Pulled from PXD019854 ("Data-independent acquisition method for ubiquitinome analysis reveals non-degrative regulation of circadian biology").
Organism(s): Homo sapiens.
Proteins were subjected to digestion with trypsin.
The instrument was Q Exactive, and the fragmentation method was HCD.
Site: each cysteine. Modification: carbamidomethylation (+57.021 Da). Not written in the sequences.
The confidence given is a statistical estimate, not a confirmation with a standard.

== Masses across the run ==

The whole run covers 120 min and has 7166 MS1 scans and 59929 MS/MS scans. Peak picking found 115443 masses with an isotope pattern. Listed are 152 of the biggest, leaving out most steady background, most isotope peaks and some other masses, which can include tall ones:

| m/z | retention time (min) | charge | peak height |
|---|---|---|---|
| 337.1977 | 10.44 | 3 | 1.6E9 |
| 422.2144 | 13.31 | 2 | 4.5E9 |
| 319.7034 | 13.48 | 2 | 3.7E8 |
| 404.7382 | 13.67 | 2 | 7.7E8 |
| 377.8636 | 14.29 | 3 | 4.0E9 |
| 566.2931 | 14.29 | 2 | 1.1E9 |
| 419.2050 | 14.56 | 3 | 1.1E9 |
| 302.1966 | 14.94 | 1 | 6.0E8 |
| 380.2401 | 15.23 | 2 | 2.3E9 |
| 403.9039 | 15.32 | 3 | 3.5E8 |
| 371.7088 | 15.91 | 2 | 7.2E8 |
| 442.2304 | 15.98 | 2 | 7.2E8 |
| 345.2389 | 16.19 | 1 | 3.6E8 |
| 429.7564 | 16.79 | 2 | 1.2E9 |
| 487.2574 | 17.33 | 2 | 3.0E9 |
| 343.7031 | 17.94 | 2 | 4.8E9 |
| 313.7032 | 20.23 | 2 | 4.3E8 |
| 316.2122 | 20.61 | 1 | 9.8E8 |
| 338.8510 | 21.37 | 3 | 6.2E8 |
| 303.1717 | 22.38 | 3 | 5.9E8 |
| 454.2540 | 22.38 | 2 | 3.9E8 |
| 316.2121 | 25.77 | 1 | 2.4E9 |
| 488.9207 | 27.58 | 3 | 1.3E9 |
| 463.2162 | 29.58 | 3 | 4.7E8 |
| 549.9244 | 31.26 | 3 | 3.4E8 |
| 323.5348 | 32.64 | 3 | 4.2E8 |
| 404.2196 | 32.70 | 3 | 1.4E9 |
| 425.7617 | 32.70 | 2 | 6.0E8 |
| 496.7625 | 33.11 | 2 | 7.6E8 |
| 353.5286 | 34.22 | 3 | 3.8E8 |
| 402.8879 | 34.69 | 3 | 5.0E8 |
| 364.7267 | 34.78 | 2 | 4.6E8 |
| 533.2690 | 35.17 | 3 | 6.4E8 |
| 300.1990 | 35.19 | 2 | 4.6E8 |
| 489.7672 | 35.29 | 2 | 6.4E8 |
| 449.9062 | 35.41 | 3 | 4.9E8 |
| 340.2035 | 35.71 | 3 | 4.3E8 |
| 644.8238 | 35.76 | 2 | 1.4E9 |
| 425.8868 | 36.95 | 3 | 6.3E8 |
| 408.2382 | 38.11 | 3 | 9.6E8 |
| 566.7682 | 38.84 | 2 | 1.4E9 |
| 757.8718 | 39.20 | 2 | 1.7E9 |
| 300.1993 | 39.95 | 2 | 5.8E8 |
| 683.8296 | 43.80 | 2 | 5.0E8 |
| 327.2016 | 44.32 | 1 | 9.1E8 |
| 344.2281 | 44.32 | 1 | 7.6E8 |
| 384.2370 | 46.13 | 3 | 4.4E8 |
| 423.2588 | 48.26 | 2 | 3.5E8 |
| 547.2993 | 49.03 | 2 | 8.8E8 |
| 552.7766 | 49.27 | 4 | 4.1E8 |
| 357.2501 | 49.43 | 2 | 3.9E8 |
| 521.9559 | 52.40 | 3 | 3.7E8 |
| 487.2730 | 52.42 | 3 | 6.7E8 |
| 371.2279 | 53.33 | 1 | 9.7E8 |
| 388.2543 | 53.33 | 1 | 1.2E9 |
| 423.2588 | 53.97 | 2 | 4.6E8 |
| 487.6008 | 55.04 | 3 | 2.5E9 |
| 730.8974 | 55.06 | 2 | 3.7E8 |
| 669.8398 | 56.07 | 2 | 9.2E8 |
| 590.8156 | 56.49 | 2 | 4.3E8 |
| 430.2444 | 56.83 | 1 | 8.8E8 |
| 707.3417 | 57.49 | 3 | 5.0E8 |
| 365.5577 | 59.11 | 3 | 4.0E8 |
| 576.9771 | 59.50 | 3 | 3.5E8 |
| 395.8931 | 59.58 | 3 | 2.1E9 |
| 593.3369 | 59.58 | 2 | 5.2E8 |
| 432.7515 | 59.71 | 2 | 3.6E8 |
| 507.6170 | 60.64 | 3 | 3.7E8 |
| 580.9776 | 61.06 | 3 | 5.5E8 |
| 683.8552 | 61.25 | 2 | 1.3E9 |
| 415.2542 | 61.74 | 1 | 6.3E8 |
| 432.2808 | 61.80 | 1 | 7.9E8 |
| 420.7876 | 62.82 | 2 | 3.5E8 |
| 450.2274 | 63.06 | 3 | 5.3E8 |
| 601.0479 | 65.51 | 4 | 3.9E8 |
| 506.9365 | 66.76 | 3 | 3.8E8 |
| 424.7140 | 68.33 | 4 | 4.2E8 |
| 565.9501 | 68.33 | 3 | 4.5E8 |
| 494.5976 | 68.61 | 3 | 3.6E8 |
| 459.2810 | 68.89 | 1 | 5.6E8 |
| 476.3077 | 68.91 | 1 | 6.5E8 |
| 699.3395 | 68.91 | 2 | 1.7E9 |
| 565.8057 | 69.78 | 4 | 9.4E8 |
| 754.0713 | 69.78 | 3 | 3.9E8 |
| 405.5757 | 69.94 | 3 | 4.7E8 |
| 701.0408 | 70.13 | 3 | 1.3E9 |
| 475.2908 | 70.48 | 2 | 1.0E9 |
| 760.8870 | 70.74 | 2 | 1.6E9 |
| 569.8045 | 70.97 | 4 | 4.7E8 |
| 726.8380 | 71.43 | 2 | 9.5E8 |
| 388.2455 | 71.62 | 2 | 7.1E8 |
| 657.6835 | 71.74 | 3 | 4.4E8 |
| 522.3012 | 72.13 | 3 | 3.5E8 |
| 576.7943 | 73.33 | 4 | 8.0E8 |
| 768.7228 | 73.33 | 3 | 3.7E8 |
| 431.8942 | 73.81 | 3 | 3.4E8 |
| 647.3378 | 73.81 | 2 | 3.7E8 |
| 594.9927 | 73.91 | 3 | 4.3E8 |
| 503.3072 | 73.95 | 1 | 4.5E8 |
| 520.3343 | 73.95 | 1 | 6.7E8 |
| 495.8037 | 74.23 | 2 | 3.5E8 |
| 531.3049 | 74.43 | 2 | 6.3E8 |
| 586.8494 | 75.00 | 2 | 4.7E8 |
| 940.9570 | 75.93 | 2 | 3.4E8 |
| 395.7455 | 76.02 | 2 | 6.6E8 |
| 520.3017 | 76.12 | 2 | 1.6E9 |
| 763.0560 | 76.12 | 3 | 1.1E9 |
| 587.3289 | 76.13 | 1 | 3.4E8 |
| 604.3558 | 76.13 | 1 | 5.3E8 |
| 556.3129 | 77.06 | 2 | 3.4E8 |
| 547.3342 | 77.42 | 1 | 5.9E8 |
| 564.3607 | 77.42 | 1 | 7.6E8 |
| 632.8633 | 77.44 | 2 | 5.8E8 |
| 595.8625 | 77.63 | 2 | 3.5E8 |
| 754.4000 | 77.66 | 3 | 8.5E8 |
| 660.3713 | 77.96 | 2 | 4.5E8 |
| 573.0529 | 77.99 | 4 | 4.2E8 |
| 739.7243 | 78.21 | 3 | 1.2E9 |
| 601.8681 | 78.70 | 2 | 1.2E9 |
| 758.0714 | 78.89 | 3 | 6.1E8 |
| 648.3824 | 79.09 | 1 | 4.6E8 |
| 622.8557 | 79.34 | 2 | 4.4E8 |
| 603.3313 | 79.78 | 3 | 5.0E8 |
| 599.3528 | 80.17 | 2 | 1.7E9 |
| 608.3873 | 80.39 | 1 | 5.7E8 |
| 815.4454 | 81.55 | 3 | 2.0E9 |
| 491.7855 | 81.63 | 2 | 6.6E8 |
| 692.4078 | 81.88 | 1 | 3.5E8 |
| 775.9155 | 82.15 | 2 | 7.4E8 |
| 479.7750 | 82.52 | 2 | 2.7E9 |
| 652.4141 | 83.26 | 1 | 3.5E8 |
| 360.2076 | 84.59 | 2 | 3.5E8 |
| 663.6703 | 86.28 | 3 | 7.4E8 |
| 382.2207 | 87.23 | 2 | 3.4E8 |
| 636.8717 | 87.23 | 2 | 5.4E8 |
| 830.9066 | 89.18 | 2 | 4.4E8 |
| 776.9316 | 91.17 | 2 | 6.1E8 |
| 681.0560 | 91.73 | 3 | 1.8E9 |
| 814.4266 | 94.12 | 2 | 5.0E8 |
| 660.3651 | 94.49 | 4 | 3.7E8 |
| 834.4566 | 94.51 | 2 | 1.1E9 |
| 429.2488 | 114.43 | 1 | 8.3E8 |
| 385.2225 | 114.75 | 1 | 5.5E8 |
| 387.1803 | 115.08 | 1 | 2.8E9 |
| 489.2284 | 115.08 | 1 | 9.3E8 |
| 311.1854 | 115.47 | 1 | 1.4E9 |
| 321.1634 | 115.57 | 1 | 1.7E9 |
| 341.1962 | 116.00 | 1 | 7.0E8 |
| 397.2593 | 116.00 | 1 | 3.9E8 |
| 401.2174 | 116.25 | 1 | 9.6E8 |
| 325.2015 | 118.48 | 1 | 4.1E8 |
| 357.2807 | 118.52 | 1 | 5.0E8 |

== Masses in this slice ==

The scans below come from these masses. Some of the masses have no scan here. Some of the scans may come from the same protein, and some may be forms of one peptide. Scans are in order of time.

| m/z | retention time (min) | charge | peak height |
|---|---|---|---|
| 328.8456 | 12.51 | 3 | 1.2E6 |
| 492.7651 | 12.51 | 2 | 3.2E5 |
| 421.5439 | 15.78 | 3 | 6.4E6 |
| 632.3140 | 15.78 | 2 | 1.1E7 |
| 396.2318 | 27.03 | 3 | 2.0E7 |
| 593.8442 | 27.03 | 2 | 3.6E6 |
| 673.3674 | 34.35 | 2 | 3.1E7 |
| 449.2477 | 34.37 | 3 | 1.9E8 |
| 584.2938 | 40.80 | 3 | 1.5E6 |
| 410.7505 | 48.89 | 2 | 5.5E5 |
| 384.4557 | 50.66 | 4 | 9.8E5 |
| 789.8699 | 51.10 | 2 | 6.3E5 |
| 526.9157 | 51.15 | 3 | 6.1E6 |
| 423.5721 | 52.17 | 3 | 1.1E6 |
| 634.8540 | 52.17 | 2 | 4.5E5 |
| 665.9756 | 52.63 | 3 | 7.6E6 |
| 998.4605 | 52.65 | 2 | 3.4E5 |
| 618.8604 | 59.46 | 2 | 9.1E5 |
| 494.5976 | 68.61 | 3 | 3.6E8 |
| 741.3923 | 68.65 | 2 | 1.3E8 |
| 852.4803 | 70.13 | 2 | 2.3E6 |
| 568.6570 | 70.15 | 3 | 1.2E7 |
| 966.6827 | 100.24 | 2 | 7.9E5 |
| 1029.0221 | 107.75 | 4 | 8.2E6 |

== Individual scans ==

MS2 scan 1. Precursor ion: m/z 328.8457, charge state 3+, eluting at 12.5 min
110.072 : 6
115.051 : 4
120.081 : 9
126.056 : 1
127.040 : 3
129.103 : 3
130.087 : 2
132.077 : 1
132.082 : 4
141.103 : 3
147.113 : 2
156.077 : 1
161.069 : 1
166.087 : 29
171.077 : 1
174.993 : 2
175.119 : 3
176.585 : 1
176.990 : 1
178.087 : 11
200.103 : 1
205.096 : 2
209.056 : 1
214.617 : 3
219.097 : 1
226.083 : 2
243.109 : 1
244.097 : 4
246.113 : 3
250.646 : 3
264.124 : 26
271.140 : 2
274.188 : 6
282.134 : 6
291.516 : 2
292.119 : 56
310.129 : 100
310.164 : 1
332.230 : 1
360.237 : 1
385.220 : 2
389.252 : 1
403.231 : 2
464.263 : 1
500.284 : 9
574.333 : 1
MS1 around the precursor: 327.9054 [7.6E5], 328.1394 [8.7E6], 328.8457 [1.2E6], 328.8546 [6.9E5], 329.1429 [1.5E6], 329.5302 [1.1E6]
Plausible peptides: {"NQK[+114.0429]PEVR": 0.90}
From: Large ribosomal subunit protein eL24 (RPL24, P83731)
Fragment annotation: y1+ (175.119); b2-NH3+ (226.083); b2+ (243.109); y4++ (250.646); y2+ (274.188); y3-H2O+ (385.220); y3+ (403.231); y4+ (500.284)

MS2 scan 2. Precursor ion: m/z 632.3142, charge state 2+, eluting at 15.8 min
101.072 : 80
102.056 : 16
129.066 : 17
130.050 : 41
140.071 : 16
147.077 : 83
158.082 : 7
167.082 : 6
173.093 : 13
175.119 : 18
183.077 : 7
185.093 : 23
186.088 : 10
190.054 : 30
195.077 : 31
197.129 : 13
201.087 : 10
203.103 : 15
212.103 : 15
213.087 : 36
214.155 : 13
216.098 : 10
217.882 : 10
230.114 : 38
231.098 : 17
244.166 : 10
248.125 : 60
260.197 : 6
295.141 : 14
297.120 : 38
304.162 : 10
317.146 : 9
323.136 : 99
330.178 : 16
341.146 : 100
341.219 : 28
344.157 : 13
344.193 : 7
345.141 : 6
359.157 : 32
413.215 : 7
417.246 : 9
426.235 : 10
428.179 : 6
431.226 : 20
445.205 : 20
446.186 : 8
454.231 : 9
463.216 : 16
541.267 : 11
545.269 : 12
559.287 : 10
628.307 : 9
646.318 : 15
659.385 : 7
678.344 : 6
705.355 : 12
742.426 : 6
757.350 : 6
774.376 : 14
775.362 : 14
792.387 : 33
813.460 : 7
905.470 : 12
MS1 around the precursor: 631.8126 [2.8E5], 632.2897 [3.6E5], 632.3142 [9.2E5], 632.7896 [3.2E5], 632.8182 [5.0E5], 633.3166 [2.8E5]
Plausible peptides: {"EAANAM[+15.9949]K[+114.0429]LER with an M+1 precursor": 0.60, "something else": 0.40}
From: Long-chain-fatty-acid--CoA ligase 4 (ACSL4, O60488), if the peptide is right
Fragment annotation: a1+ (102.056); a2+ (173.093); y1+ (175.119); b2-H2O+ (183.077); b2+ (201.087); y2+ (304.162); y3+ (417.246); y4+ (659.385); y5-CH4SO+ (742.426); y6-CH4SO+ (813.460)

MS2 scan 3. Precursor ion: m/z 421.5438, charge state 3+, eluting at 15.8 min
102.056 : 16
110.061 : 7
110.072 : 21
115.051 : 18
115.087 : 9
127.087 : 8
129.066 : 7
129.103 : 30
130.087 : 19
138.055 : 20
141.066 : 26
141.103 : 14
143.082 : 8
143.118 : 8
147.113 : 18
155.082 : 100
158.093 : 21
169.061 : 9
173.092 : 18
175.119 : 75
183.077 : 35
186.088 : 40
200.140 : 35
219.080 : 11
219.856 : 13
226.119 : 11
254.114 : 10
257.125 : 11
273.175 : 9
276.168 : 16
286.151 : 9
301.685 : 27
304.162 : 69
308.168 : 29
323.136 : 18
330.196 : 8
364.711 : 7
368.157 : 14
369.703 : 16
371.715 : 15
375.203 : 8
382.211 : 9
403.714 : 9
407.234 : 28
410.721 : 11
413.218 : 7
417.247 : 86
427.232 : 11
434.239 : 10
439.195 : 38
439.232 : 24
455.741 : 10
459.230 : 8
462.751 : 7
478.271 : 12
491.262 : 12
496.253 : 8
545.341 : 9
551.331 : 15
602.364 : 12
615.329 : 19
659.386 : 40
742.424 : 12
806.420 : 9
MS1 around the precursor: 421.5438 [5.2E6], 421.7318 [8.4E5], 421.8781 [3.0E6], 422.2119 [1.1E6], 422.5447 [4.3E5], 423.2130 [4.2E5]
Plausible peptides: {"EAANAM[+15.9949]K[+114.0429]LER": 0.99}
From: Long-chain-fatty-acid--CoA ligase 4 (ACSL4, O60488)
Fragment annotation: a1+ (102.056); y1-NH3+ (158.093); a2+ (173.092); y1+ (175.119); b2-H2O+ (183.077); b3-H2O+ (254.114); internal-AAN (257.125); y2-H2O+ (286.151); y2+ (304.162); y4++ (330.196); b4-H2O+ (368.157); y5-CH4SO++ (371.715); y5++ (403.714); y6-CH4SO++ (407.234); y3+ (417.247); b5-H2O+ (439.195); y6++ (439.232); y7++ (496.253); y4+ (659.386); y5-CH4SO+ (742.424); y5+ (806.420)

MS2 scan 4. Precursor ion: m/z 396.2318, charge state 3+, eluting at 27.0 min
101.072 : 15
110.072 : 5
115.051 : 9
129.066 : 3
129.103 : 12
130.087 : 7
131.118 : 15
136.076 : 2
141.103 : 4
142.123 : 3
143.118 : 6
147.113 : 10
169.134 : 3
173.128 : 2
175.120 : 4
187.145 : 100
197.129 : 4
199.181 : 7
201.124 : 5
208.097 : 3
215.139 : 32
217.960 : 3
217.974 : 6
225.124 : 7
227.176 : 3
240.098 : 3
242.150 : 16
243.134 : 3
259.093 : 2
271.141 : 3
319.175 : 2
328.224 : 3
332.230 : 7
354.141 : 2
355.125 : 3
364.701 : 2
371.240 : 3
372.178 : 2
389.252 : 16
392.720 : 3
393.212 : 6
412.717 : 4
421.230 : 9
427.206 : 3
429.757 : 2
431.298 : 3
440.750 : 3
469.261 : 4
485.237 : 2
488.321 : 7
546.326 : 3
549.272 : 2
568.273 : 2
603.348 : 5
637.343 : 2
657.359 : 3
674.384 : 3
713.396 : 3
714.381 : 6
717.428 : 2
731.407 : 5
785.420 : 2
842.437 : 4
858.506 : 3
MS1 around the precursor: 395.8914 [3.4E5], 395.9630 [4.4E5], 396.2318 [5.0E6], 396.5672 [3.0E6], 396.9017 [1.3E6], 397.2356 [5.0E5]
Plausible peptides: {"TLLQQDVK[+114.0429]K": 0.99}
From: Selenoprotein K (SELENOK, Q9Y6D0)
Fragment annotation: imm Q (101.072); y1-H2O+ (129.103); y1-NH3+ (130.087); y1+ (147.113); a2+ (187.145); b2-H2O+ (197.129); internal-LL-CO (199.181); b2+ (215.139); internal-LL (227.176); internal-LQ (242.150); b3+ (328.224); y2-H2O+ (371.240); y2+ (389.252); y6-H2O++ (421.230); internal-LQQD (485.237); y3+ (488.321); y4+ (603.348); y5-H2O+ (713.396); y5-NH3+ (714.381); y5+ (731.407); y6-NH3+ (842.437)

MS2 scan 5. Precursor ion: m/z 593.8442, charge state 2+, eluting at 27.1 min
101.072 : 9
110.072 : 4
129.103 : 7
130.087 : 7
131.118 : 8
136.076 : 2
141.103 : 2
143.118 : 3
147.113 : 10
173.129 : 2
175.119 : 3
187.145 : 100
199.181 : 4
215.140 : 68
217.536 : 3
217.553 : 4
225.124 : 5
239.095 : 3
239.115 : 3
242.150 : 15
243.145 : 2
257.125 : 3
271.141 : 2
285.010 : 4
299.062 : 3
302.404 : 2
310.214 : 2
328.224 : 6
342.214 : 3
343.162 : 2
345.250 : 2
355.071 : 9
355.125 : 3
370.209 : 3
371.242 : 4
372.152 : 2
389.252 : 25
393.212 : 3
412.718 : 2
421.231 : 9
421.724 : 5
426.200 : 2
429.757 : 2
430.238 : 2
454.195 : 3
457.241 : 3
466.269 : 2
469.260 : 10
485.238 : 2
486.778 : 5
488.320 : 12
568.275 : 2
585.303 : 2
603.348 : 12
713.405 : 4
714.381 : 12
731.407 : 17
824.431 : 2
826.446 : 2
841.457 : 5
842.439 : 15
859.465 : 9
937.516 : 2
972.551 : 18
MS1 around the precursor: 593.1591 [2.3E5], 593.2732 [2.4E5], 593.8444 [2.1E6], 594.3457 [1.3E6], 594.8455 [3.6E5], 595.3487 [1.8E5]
The same neutral mass as scan 4, at another charge and at about the same time. The peaks in common include scan 4's b2+, b3+, y1+, y2+, y3+, y4+ and y5+.
Plausible peptides: {"TLLQQDVK[+114.0429]K": 0.99}
From: Selenoprotein K (SELENOK, Q9Y6D0)
Fragment annotation: imm Q (101.072); y1-H2O+ (129.103); y1-NH3+ (130.087); y1+ (147.113); a2+ (187.145); b2+ (215.140); internal-LQ (242.150); internal-QQ (257.125); b3-H2O+ (310.214); b3+ (328.224); internal-VK[+114.0429] (342.214); internal-QDV (343.162); internal-LQQ (370.209); y2-H2O+ (371.242); internal-QQD (372.152); y2+ (389.252); y6-H2O++ (421.231); y6-NH3++ (421.724); y6++ (430.238); internal-DVK[+114.0429] (457.241); internal-LQQD (485.238); y7++ (486.778); y3+ (488.320); internal-QDVK[+114.0429] (585.303); y4+ (603.348); y5-NH3+ (714.381); y5+ (731.407); y6-H2O+ (841.457); y6-NH3+ (842.439); y6+ (859.465); y7+ (972.551)

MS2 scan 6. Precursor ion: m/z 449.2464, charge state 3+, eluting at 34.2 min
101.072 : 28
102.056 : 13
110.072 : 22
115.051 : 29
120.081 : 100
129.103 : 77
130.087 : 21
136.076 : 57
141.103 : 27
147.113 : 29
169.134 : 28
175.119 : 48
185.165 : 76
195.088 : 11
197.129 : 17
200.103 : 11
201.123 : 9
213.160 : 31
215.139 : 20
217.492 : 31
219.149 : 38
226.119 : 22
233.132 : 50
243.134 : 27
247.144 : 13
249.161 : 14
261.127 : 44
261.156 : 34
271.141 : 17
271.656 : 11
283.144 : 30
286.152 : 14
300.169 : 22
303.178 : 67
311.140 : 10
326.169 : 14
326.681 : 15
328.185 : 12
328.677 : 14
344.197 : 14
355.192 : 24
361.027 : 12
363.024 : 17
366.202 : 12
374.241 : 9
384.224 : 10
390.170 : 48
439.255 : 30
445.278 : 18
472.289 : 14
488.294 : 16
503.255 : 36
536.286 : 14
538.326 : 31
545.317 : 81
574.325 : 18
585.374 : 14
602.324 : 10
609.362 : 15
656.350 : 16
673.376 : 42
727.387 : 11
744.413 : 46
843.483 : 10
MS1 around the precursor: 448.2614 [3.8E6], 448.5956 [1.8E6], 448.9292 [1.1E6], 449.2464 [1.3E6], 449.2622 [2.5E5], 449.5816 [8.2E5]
Plausible peptides: {"M[+15.9949]LELVAQK[+114.0429]QR": 0.99}
From: UBX domain-containing protein 1 (UBXN1, Q04323)
Fragment annotation: imm Q (101.072); imm E (102.056); y1+ (175.119); b2-CH4SO+ (197.129); a2+ (233.132); b2+ (261.127); y2-NH3+ (286.152); y2+ (303.178); y4-NH3++ (328.677); b3+ (390.170); b4-CH4SO+ (439.255); b4+ (503.255); b5-CH4SO+ (538.326); y3+ (545.317); a5+ (574.325); b5+ (602.324); b6-CH4SO+ (609.362); y4-NH3+ (656.350); y4+ (673.376); y5-NH3+ (727.387); y5+ (744.413); y6+ (843.483)

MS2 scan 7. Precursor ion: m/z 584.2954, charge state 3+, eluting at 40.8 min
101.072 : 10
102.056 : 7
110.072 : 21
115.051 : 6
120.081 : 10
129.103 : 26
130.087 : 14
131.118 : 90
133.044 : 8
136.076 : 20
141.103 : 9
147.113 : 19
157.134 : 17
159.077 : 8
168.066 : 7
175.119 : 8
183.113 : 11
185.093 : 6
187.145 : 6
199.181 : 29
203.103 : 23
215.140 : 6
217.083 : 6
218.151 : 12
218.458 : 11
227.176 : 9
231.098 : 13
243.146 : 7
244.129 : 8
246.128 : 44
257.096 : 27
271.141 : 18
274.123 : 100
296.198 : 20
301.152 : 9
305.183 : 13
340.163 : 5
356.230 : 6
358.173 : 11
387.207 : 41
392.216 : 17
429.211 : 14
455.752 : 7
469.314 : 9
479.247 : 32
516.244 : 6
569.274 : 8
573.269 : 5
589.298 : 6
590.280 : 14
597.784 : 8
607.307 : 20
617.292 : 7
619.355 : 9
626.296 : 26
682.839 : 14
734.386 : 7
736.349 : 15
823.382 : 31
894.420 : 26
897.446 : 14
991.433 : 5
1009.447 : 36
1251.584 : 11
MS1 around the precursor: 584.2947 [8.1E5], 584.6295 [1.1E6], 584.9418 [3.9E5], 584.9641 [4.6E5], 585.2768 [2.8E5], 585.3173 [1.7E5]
Plausible peptides: {"LCLIK[+114.0429]DASEQSSSAK": 0.99}
From: Meiosis regulator and mRNA stability factor 1 (MARF1, Q9Y4F3)
Fragment annotation: imm Q (101.072); imm E (102.056); y1-H2O+ (129.103); y1-NH3+ (130.087); imm C(cam) (133.044); y1+ (147.113); internal-AS (159.077); internal-LI-CO (199.181); internal-SE (217.083); y2+ (218.151); internal-LI (227.176); a2+ (246.128); b2+ (274.123); y3+ (305.183); internal-IK[+114.0429] (356.230); internal-K[+114.0429]D (358.173); b3+ (387.207); y4+ (392.216); internal-K[+114.0429]DA (429.211); internal-LIK[+114.0429] (469.314); y5+ (479.247); internal-K[+114.0429]DAS (516.244); y6-H2O+ (589.298); y6-NH3+ (590.280); y6+ (607.307); y11-H2O++ (617.292); y11++ (626.296); y12++ (682.839); y7+ (736.349); y8+ (823.382); y9+ (894.420); y10-H2O+ (991.433); y10+ (1009.447); y11+ (1251.584)

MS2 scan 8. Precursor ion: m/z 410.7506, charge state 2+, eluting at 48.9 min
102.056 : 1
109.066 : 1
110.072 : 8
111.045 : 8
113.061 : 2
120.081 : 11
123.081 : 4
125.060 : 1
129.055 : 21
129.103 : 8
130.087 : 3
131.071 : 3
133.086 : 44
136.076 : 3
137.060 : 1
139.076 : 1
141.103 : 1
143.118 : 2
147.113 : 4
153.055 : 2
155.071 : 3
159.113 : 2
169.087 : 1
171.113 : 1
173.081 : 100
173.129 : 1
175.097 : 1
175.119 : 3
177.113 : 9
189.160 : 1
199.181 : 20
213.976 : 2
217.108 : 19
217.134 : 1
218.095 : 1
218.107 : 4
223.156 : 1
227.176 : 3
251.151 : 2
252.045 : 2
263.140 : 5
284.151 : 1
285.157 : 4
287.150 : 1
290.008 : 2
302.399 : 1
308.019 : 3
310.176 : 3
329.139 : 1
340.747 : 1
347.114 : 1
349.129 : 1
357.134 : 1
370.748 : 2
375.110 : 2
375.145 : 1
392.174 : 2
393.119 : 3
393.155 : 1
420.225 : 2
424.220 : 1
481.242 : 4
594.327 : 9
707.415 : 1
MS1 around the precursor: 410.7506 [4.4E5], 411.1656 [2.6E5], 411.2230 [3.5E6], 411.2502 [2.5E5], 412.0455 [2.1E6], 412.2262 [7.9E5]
Plausible peptides: {"LILGNYK": 0.90}
From: Long-chain-fatty-acid--CoA ligase 4 (ACSL4, O60488)
Fragment annotation: y1-H2O+ (129.103); y1-NH3+ (130.087); imm Y (136.076); y1+ (147.113); a2+ (199.181); b2+ (227.176); y2+ (310.176); y3+ (424.220); y4+ (481.242); y5+ (594.327); y6+ (707.415)

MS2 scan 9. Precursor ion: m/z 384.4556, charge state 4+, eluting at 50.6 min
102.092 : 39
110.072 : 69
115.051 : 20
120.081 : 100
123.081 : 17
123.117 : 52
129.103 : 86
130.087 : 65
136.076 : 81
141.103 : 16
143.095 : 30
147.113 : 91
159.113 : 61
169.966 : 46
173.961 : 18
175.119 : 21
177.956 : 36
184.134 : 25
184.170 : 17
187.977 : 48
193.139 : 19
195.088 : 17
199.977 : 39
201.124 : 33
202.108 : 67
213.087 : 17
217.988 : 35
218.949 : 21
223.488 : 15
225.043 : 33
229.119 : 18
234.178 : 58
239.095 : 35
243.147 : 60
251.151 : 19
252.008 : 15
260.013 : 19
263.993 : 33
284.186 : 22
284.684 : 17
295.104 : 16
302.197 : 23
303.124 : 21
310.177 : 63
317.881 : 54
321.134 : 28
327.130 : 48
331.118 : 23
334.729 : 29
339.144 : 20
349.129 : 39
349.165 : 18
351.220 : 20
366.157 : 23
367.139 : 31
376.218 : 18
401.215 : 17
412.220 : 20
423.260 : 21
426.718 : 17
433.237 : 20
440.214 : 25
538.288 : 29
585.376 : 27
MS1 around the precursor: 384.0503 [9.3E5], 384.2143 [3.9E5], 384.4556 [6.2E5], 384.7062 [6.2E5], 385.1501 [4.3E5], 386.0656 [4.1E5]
Plausible peptides: {"FGHK[+114.0429]LNVSDLYK": 0.65, "something else": 0.35}
From: Meiosis regulator and mRNA stability factor 1 (MARF1, Q9Y4F3), if the peptide is right
Fragment annotation: imm H (110.072); imm F (120.081); y1-H2O+ (129.103); y1-NH3+ (130.087); imm Y (136.076); y1+ (147.113); y2+ (310.177); y3+ (423.260); y4+ (538.288)

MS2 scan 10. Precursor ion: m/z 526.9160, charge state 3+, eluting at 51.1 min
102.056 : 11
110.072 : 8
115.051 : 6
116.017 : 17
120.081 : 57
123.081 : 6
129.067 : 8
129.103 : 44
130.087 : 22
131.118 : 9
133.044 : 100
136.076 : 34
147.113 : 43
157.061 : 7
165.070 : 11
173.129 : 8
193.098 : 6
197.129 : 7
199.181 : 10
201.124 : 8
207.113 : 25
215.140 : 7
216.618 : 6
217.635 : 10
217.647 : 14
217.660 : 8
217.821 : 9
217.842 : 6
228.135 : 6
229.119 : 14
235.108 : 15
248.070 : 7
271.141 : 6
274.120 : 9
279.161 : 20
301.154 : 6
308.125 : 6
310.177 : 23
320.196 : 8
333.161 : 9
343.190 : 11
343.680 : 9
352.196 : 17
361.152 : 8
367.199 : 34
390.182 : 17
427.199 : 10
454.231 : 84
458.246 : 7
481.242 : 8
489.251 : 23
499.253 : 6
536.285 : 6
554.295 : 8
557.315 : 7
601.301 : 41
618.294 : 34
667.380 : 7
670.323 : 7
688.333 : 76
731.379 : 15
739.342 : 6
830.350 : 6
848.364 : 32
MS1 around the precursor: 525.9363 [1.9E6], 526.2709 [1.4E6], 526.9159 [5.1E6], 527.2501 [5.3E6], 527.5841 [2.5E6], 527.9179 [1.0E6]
Plausible peptides: {"M[+15.9949]K[+114.0429]VELCSFSGYK": 0.99}
From: Large ribosomal subunit protein eL24 (RPL24, P83731)
Fragment annotation: imm E (102.056); imm F (120.081); y1-H2O+ (129.103); y1-NH3+ (130.087); imm C(cam) (133.044); imm Y (136.076); y1+ (147.113); internal-VE-CO (201.124); internal-SF-CO (207.113); internal-VE (229.119); internal-SF (235.108); internal-CS (248.070); y5++ (301.154); internal-SGY (308.125); y2+ (310.177); y3+ (367.199); b2+ (390.182); y4+ (454.231); b3+ (489.251); b4-CH4SO+ (554.295); y5+ (601.301); b4+ (618.294); b5-CH4SO+ (667.380); y6-H2O+ (670.323); y6+ (688.333); b5+ (731.379); y7-H2O+ (830.350); y7+ (848.364)

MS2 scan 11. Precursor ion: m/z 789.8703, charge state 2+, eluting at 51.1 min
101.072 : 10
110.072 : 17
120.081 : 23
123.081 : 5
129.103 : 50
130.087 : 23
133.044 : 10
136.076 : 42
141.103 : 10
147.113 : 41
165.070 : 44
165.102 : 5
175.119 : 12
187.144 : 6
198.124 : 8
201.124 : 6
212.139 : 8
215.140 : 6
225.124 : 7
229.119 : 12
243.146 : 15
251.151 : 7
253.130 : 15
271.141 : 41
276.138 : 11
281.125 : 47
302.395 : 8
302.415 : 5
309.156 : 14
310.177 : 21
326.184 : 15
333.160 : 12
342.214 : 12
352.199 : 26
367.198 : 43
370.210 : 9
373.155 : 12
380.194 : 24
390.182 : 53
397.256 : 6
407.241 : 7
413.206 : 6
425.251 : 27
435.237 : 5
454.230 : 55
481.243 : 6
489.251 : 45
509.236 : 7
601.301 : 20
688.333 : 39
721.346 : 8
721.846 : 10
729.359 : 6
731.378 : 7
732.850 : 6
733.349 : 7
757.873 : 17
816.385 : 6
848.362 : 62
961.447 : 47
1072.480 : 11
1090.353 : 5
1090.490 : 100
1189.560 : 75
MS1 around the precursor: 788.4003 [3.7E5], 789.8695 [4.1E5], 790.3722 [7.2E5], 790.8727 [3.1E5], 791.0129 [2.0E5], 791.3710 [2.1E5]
Same neutral mass as scan 10, at another charge and at about the same time. Shared peaks include scan 10's b5+, y1+, y2+, y3+, y4+, y5+, y6+ and y7+.
Plausible peptides: {"M[+15.9949]K[+114.0429]VELCSFSGYK": 0.99}
From: Large ribosomal subunit protein eL24 (RPL24, P83731)
Fragment annotation: imm F (120.081); y1-H2O+ (129.103); y1-NH3+ (130.087); imm C(cam) (133.044); imm Y (136.076); y1+ (147.113); internal-VE-CO (201.124); internal-VE (229.119); y2+ (310.177); b2-CH4SO+ (326.184); internal-K[+114.0429]V (342.214); y3+ (367.198); b2-NH3+ (373.155); b2+ (390.182); b3-CH4SO+ (425.251); y4+ (454.230); b3+ (489.251); y5+ (601.301); y6+ (688.333); b5+ (731.378); parent-CH4SO++ (757.873); y7+ (848.362); y8+ (961.447); y9-H2O+ (1072.480); y9+ (1090.490); y10+ (1189.560)

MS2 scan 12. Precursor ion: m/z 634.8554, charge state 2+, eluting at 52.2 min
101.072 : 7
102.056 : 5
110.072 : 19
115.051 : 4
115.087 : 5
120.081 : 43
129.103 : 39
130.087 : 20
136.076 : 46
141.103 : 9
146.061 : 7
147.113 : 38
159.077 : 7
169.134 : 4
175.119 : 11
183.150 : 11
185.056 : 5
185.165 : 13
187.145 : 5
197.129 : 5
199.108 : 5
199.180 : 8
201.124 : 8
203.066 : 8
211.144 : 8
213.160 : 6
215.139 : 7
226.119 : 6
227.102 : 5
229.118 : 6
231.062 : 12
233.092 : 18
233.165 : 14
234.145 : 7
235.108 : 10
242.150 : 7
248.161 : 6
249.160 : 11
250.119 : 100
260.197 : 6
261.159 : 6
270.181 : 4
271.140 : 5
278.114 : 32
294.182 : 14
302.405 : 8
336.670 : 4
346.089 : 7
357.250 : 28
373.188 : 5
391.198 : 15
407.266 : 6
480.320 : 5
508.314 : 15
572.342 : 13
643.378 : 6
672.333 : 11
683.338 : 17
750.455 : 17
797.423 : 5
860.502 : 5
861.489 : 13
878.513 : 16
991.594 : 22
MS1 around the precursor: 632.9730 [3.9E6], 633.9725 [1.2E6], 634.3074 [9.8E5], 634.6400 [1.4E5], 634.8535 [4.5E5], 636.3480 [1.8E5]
Plausible peptides: {"NYIQK[+114.0429]TLFK": 0.99}
From: Long-chain-fatty-acid--CoA ligase 4 (ACSL4, O60488)
Fragment annotation: imm Q (101.072); imm F (120.081); y1-H2O+ (129.103); y1-NH3+ (130.087); imm Y (136.076); y1+ (147.113); internal-TL-CO (187.145); internal-TL-H2O (197.129); internal-TL (215.139); internal-LF-CO (233.165); internal-IQ (242.150); a2+ (250.119); internal-LF (261.159); b2+ (278.114); y2+ (294.182); b3-H2O+ (373.188); b3+ (391.198); y3+ (407.266); y4+ (508.314); y5+ (750.455); y6-H2O+ (860.502); y6-NH3+ (861.489); y6+ (878.513); y7+ (991.594)

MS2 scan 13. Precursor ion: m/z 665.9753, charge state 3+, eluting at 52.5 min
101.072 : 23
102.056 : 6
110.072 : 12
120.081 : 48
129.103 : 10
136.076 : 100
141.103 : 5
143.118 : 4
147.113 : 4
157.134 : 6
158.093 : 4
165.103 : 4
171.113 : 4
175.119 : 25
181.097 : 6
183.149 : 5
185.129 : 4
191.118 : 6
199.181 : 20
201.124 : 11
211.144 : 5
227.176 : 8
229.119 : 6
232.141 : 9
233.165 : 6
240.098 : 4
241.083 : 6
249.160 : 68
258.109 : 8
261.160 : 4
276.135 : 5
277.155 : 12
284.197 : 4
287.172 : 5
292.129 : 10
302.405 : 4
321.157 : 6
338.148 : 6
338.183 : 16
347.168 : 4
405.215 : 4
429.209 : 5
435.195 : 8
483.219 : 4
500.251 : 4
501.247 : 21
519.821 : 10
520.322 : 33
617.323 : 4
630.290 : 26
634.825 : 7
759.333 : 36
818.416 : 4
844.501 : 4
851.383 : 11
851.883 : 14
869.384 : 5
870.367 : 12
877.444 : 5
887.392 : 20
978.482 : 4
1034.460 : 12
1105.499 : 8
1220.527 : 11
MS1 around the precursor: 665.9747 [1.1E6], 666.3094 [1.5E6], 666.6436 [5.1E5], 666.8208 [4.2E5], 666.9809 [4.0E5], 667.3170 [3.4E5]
Plausible peptides: {"LYQEK[+114.0429]DAFQEEYYR": 0.99}
From: 1-acyl-sn-glycerol-3-phosphate acyltransferase delta (AGPAT4, Q9NRZ5)
Fragment annotation: imm Q (101.072); imm E (102.056); imm F (120.081); imm Y (136.076); y1-NH3+ (158.093); y1+ (175.119); internal-QE-H2O (240.098); a2+ (249.160); internal-QE (258.109); internal-FQ (276.135); b2+ (277.155); internal-YQ (292.129); y2-NH3+ (321.157); y2+ (338.183); b3+ (405.215); internal-K[+114.0429]DA (429.209); y6-H2O++ (435.195); internal-QEK[+114.0429] (500.251); y3+ (501.247); y4+ (630.290); y5+ (759.333); y12-H2O++ (851.383); y12-H2O++ iso1 (851.883); y6-H2O+ (869.384); y6-NH3+ (870.367); y6+ (887.392); y7+ (1034.460); y8+ (1105.499); y9+ (1220.527)

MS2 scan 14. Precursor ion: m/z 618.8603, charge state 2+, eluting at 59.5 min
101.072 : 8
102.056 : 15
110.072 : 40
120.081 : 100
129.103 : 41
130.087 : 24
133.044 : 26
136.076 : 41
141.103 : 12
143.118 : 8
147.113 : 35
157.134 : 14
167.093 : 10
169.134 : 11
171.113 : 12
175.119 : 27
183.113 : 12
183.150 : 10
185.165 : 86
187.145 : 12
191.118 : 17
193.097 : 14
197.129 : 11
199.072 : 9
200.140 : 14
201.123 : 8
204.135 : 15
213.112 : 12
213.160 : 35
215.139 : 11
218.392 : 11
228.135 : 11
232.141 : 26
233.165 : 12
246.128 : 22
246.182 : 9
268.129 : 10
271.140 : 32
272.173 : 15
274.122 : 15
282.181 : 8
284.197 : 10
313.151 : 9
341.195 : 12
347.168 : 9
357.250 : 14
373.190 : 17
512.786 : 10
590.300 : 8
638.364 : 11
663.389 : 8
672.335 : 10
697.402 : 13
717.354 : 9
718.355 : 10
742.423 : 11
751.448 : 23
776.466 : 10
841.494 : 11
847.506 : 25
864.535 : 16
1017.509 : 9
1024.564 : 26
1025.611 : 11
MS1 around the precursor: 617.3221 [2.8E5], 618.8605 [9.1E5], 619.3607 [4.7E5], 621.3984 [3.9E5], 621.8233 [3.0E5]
Plausible peptides: {"FK[+114.0429]ALAAQFVK": 0.99}
From: Meiosis regulator and mRNA stability factor 1 (MARF1, Q9Y4F3)
Fragment annotation: imm Q (101.072); imm F (120.081); y1-H2O+ (129.103); y1-NH3+ (130.087); y1+ (147.113); y2+ (246.182); b2-NH3+ (373.190); y6+ (663.389); y7+ (776.466); y8+ (847.506)

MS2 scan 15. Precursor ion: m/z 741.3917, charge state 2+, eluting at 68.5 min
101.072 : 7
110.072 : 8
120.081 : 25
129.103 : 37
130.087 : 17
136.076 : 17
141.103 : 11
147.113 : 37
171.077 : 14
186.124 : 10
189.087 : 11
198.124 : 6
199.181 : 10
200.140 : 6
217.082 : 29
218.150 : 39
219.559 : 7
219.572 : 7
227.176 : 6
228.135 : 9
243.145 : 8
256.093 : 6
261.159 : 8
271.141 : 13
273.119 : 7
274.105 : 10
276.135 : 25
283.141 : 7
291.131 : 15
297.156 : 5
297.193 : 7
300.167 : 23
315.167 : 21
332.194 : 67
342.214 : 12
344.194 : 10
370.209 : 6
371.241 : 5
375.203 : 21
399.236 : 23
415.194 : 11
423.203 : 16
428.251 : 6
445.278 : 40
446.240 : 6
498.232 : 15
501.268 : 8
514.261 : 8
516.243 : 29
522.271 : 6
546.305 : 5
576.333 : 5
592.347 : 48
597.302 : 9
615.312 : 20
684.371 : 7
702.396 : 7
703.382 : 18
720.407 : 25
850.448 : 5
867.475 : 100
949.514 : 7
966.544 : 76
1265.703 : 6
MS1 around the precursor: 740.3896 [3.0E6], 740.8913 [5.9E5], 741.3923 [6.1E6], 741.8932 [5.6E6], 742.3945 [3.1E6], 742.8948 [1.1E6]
Plausible peptides: {"TDGK[+114.0429]VFQFLNAK": 0.99}
From: Large ribosomal subunit protein eL24 (RPL24, P83731)
Fragment annotation: imm Q (101.072); imm F (120.081); y1-H2O+ (129.103); y1-NH3+ (130.087); y1+ (147.113); a2+ (189.087); y2-H2O+ (200.140); b2+ (217.082); y2+ (218.150); internal-LN (228.135); b3-H2O+ (256.093); internal-FL (261.159); b3+ (274.105); internal-FQ (276.135); internal-GK[+114.0429] (300.167); y3-NH3+ (315.167); y3+ (332.194); internal-K[+114.0429]V (342.214); internal-VFQ (375.203); internal-GK[+114.0429]V (399.236); internal-DGK[+114.0429] (415.194); internal-FQF (423.203); y4-NH3+ (428.251); y4+ (445.278); internal-FLNA (446.240); b4-H2O+ (498.232); internal-DGK[+114.0429]V (514.261); b4+ (516.243); internal-VFQF (522.271); internal-GK[+114.0429]VF (546.305); y5+ (592.347); b5-H2O+ (597.302); b5+ (615.312); y6-NH3+ (703.382); y6+ (720.407); y7-NH3+ (850.448); y7+ (867.475); y8-NH3+ (949.514); y8+ (966.544); y10+ (1265.703)

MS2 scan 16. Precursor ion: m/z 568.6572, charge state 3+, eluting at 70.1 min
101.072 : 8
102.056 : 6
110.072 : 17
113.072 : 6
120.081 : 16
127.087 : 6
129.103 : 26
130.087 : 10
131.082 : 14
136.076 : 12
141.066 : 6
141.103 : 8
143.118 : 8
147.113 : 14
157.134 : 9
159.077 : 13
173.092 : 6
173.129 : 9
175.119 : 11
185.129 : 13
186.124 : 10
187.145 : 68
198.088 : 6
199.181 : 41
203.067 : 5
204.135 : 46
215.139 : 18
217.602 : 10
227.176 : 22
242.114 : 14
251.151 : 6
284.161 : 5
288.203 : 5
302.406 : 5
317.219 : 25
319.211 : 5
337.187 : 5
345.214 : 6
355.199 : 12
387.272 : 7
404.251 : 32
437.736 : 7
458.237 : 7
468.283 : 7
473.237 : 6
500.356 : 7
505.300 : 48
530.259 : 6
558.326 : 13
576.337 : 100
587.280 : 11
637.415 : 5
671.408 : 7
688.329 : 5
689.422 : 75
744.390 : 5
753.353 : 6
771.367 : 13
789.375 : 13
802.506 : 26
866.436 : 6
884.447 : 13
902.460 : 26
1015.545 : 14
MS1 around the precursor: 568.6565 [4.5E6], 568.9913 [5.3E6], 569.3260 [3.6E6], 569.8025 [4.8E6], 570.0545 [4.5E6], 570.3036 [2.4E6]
Plausible peptides: {"GTGK[+114.0429]ETTLLLATSLGK": 0.99}
From: Meiosis regulator and mRNA stability factor 1 (MARF1, Q9Y4F3)
Fragment annotation: imm E (102.056); y1-H2O+ (129.103); y1-NH3+ (130.087); a2+ (131.082); b2-H2O+ (141.066); y1+ (147.113); internal-LA-CO (157.134); b2+ (159.077); internal-AT (173.092); internal-LA (185.129); y2-H2O+ (186.124); internal-TL-CO (187.145); b3-H2O+ (198.088); internal-LL-CO (199.181); y2+ (204.135); internal-TL (215.139); internal-LL (227.176); y3+ (317.219); y7++ (345.214); y4+ (404.251); b4+ (458.237); internal-K[+114.0429]ET (473.237); y5+ (505.300); internal-TGK[+114.0429]E (530.259); y6-H2O+ (558.326); y6+ (576.337); b5+ (587.280); y7-H2O+ (671.408); b6+ (688.329); y7+ (689.422); b7-H2O+ (771.367); b7+ (789.375); y8+ (802.506); b8-H2O+ (884.447); b8+ (902.460); b9+ (1015.545)

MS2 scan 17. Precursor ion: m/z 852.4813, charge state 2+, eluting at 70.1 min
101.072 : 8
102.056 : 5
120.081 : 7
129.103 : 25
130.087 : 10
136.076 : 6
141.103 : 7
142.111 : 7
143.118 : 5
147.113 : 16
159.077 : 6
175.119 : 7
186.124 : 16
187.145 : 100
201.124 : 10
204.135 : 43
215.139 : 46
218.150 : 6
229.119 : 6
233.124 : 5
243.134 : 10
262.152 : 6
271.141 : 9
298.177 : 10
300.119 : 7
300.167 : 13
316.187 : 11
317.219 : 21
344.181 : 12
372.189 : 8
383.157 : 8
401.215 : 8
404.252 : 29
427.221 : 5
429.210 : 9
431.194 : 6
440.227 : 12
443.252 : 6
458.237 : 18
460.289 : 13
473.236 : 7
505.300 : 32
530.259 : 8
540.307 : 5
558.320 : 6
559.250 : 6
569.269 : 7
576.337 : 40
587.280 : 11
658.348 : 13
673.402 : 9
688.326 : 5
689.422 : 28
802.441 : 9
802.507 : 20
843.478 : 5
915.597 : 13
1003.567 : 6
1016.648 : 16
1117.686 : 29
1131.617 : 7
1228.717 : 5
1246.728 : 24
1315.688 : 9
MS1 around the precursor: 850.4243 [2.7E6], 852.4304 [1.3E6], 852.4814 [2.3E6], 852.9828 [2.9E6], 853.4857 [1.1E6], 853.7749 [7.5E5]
Same neutral mass as scan 16, in a different charge state and at about the same time. The peaks in common include that scan's y1+, y2+, y3+, y4+, y5+, y6+, y7+ and y8+.
Plausible peptides: {"GTGK[+114.0429]ETTLLLATSLGK": 0.99}
From: Meiosis regulator and mRNA stability factor 1 (MARF1, Q9Y4F3)
Fragment annotation: imm E (102.056); y1-H2O+ (129.103); y1-NH3+ (130.087); y1+ (147.113); b2+ (159.077); y2-H2O+ (186.124); internal-TL-CO (187.145); internal-SL (201.124); y2+ (204.135); internal-TL (215.139); internal-TTL-H2O (298.177); internal-GK[+114.0429] (300.167); internal-TTL (316.187); y3+ (317.219); internal-K[+114.0429]E (372.189); internal-TGK[+114.0429] (401.215); y4+ (404.252); internal-GK[+114.0429]E (429.210); b4-H2O+ (440.227); b4+ (458.237); internal-K[+114.0429]ET (473.236); y5+ (505.300); internal-TGK[+114.0429]E (530.259); b5-H2O+ (569.269); y6+ (576.337); b5+ (587.280); b6+ (688.326); y7+ (689.422); y8+ (802.507); parent-H2O++ (843.478); y9+ (915.597); y11+ (1117.686); y12-H2O+ (1228.717); y12+ (1246.728)

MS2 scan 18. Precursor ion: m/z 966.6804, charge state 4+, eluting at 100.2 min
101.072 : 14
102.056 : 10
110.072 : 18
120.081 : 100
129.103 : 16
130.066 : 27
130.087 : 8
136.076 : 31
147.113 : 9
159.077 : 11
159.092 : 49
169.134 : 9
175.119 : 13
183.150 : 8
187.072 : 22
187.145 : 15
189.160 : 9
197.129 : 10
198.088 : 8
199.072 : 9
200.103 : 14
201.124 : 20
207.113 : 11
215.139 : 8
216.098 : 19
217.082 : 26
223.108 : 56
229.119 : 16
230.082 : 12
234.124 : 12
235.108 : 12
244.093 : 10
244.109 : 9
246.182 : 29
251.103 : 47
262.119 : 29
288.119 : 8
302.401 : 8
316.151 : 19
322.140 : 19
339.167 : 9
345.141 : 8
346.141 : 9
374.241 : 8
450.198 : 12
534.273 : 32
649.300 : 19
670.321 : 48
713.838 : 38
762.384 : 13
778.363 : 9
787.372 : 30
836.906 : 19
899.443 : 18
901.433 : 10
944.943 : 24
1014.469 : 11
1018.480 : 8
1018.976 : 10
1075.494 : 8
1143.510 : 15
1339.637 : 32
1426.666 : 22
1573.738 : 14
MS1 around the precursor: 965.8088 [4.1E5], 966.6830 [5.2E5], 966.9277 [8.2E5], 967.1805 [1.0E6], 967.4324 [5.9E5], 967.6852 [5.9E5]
Plausible peptides: no confident match

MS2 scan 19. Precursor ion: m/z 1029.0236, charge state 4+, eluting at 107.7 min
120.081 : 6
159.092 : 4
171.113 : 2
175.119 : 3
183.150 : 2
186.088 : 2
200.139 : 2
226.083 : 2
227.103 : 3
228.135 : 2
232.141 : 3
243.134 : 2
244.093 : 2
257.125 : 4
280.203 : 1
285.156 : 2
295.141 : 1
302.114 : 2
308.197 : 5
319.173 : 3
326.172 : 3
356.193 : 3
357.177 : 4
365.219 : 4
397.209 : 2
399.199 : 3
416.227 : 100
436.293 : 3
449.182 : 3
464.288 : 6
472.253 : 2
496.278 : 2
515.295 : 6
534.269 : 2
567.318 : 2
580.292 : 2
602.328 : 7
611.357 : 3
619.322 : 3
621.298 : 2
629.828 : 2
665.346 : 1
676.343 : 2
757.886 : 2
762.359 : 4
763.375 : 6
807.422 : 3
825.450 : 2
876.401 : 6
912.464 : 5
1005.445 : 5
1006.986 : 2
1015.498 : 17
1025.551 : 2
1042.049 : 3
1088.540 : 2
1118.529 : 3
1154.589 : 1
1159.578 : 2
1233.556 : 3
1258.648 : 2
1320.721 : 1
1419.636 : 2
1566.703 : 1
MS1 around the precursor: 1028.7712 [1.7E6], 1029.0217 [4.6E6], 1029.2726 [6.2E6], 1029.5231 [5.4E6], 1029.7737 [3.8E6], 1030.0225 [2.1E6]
Plausible peptides: {"AASK[+114.0429]FGSPEVAVAGQVLENLPPIGVFWDIENCSVPSGR with an M+1 precursor": 0.98}
From: Meiosis regulator and mRNA stability factor 1 (MARF1, Q9Y4F3)
Fragment annotation: imm F (120.081); imm W (159.092); internal-VA (171.113); y1+ (175.119); internal-GQ (186.088); internal-QV-CO (200.139); internal-EN-H2O (226.083); internal-PE (227.103); internal-QV (228.135); y2+ (232.141); internal-LE (243.134); internal-EN (244.093); internal-AGQ (257.125); internal-GQV (285.156); internal-WD (302.114); internal-LPP (308.197); y3+ (319.173); internal-PEV (326.172); internal-VAGQ (356.193); internal-LEN (357.177); internal-PPIG (365.219); internal-PEVA (397.209); y4-NH3+ (399.199); y4+ (416.227); internal-FWD (449.182); internal-PPIGV (464.288); b4+ (472.253); internal-PEVAV (496.278); y5+ (515.295); internal-SK[+114.0429]FG (534.269); internal-PEVAVA (567.318); b11++ (580.292); y6+ (602.328); internal-PPIGVF (611.357); b5+ (619.322); b12++ (629.828); b13++ (665.346); b6+ (676.343); b15++ (757.886); y7+ (762.359); b7+ (763.375); b16++ (807.422); y8+ (876.401); y9+ (1005.445); y18-NH3++ (1006.986); y18++ (1015.498); b20++ (1042.049); b10+ (1088.540); y10+ (1118.529); b11+ (1159.578); y11+ (1233.556); b12+ (1258.648); y12+ (1419.636); y13+ (1566.703)

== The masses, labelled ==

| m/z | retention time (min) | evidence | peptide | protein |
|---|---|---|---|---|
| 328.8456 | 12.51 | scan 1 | NQK[+114.0429]PEVR | RPL24 |
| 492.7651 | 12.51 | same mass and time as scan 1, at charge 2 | NQK[+114.0429]PEVR | RPL24 |
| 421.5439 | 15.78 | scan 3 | EAANAM[+15.9949]K[+114.0429]LER | ACSL4 |
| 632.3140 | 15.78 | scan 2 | EAANAM[+15.9949]K[+114.0429]LER with an M+1 precursor (uncertain) | ACSL4, if the peptide is right |
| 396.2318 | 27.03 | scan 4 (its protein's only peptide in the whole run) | TLLQQDVK[+114.0429]K | SELENOK (rests on one peptide) |
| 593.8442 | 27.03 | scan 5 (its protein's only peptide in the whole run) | TLLQQDVK[+114.0429]K | SELENOK (rests on one peptide) |
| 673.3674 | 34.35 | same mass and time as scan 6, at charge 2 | M[+15.9949]LELVAQK[+114.0429]QR | UBXN1 |
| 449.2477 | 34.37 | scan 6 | M[+15.9949]LELVAQK[+114.0429]QR | UBXN1 |
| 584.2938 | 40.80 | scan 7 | LCLIK[+114.0429]DASEQSSSAK | MARF1 |
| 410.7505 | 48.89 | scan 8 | LILGNYK | ACSL4 |
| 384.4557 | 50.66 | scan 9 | FGHK[+114.0429]LNVSDLYK (uncertain) | MARF1, if the peptide is right |
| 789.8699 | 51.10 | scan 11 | M[+15.9949]K[+114.0429]VELCSFSGYK | RPL24 |
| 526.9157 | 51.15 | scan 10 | M[+15.9949]K[+114.0429]VELCSFSGYK | RPL24 |
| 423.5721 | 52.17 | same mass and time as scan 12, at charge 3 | NYIQK[+114.0429]TLFK | ACSL4 |
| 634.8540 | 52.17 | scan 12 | NYIQK[+114.0429]TLFK | ACSL4 |
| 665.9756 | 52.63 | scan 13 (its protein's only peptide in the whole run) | LYQEK[+114.0429]DAFQEEYYR | AGPAT4 (rests on one peptide) |
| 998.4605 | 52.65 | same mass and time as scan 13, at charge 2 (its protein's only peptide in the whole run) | LYQEK[+114.0429]DAFQEEYYR | AGPAT4 (rests on one peptide) |
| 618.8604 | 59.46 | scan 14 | FK[+114.0429]ALAAQFVK | MARF1 |
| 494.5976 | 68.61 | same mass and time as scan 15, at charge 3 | TDGK[+114.0429]VFQFLNAK | RPL24 |
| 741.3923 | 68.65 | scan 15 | TDGK[+114.0429]VFQFLNAK | RPL24 |
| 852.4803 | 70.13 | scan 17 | GTGK[+114.0429]ETTLLLATSLGK | MARF1 |
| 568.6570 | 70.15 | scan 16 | GTGK[+114.0429]ETTLLLATSLGK | MARF1 |
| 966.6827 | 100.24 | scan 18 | no label | - |
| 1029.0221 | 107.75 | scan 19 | AASK[+114.0429]FGSPEVAVAGQVLENLPPIGVFWDIENCSVPSGR with an M+1 precursor | MARF1 |

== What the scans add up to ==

- Scans 1, 10, 11 and 15: 3 peptides of Large ribosomal subunit protein eL24 (RPL24, P83731). These scans cover residues 1-12, 24-35 and 95-101 of its 157 residues.
- Scans 3, 8 and 12: 3 peptides of Long-chain-fatty-acid--CoA ligase 4 (ACSL4, O60488). These scans cover residues 118-124, 393-401 and 655-664 of its 711 residues. Scan 2 may belong here too.
- Scans 7, 14, 16, 17 and 19: 4 peptides of Meiosis regulator and mRNA stability factor 1 (MARF1, Q9Y4F3). These scans cover residues 315-368, 613-627 and 1336-1345 of its 1742 residues. Scan 9 may belong here too.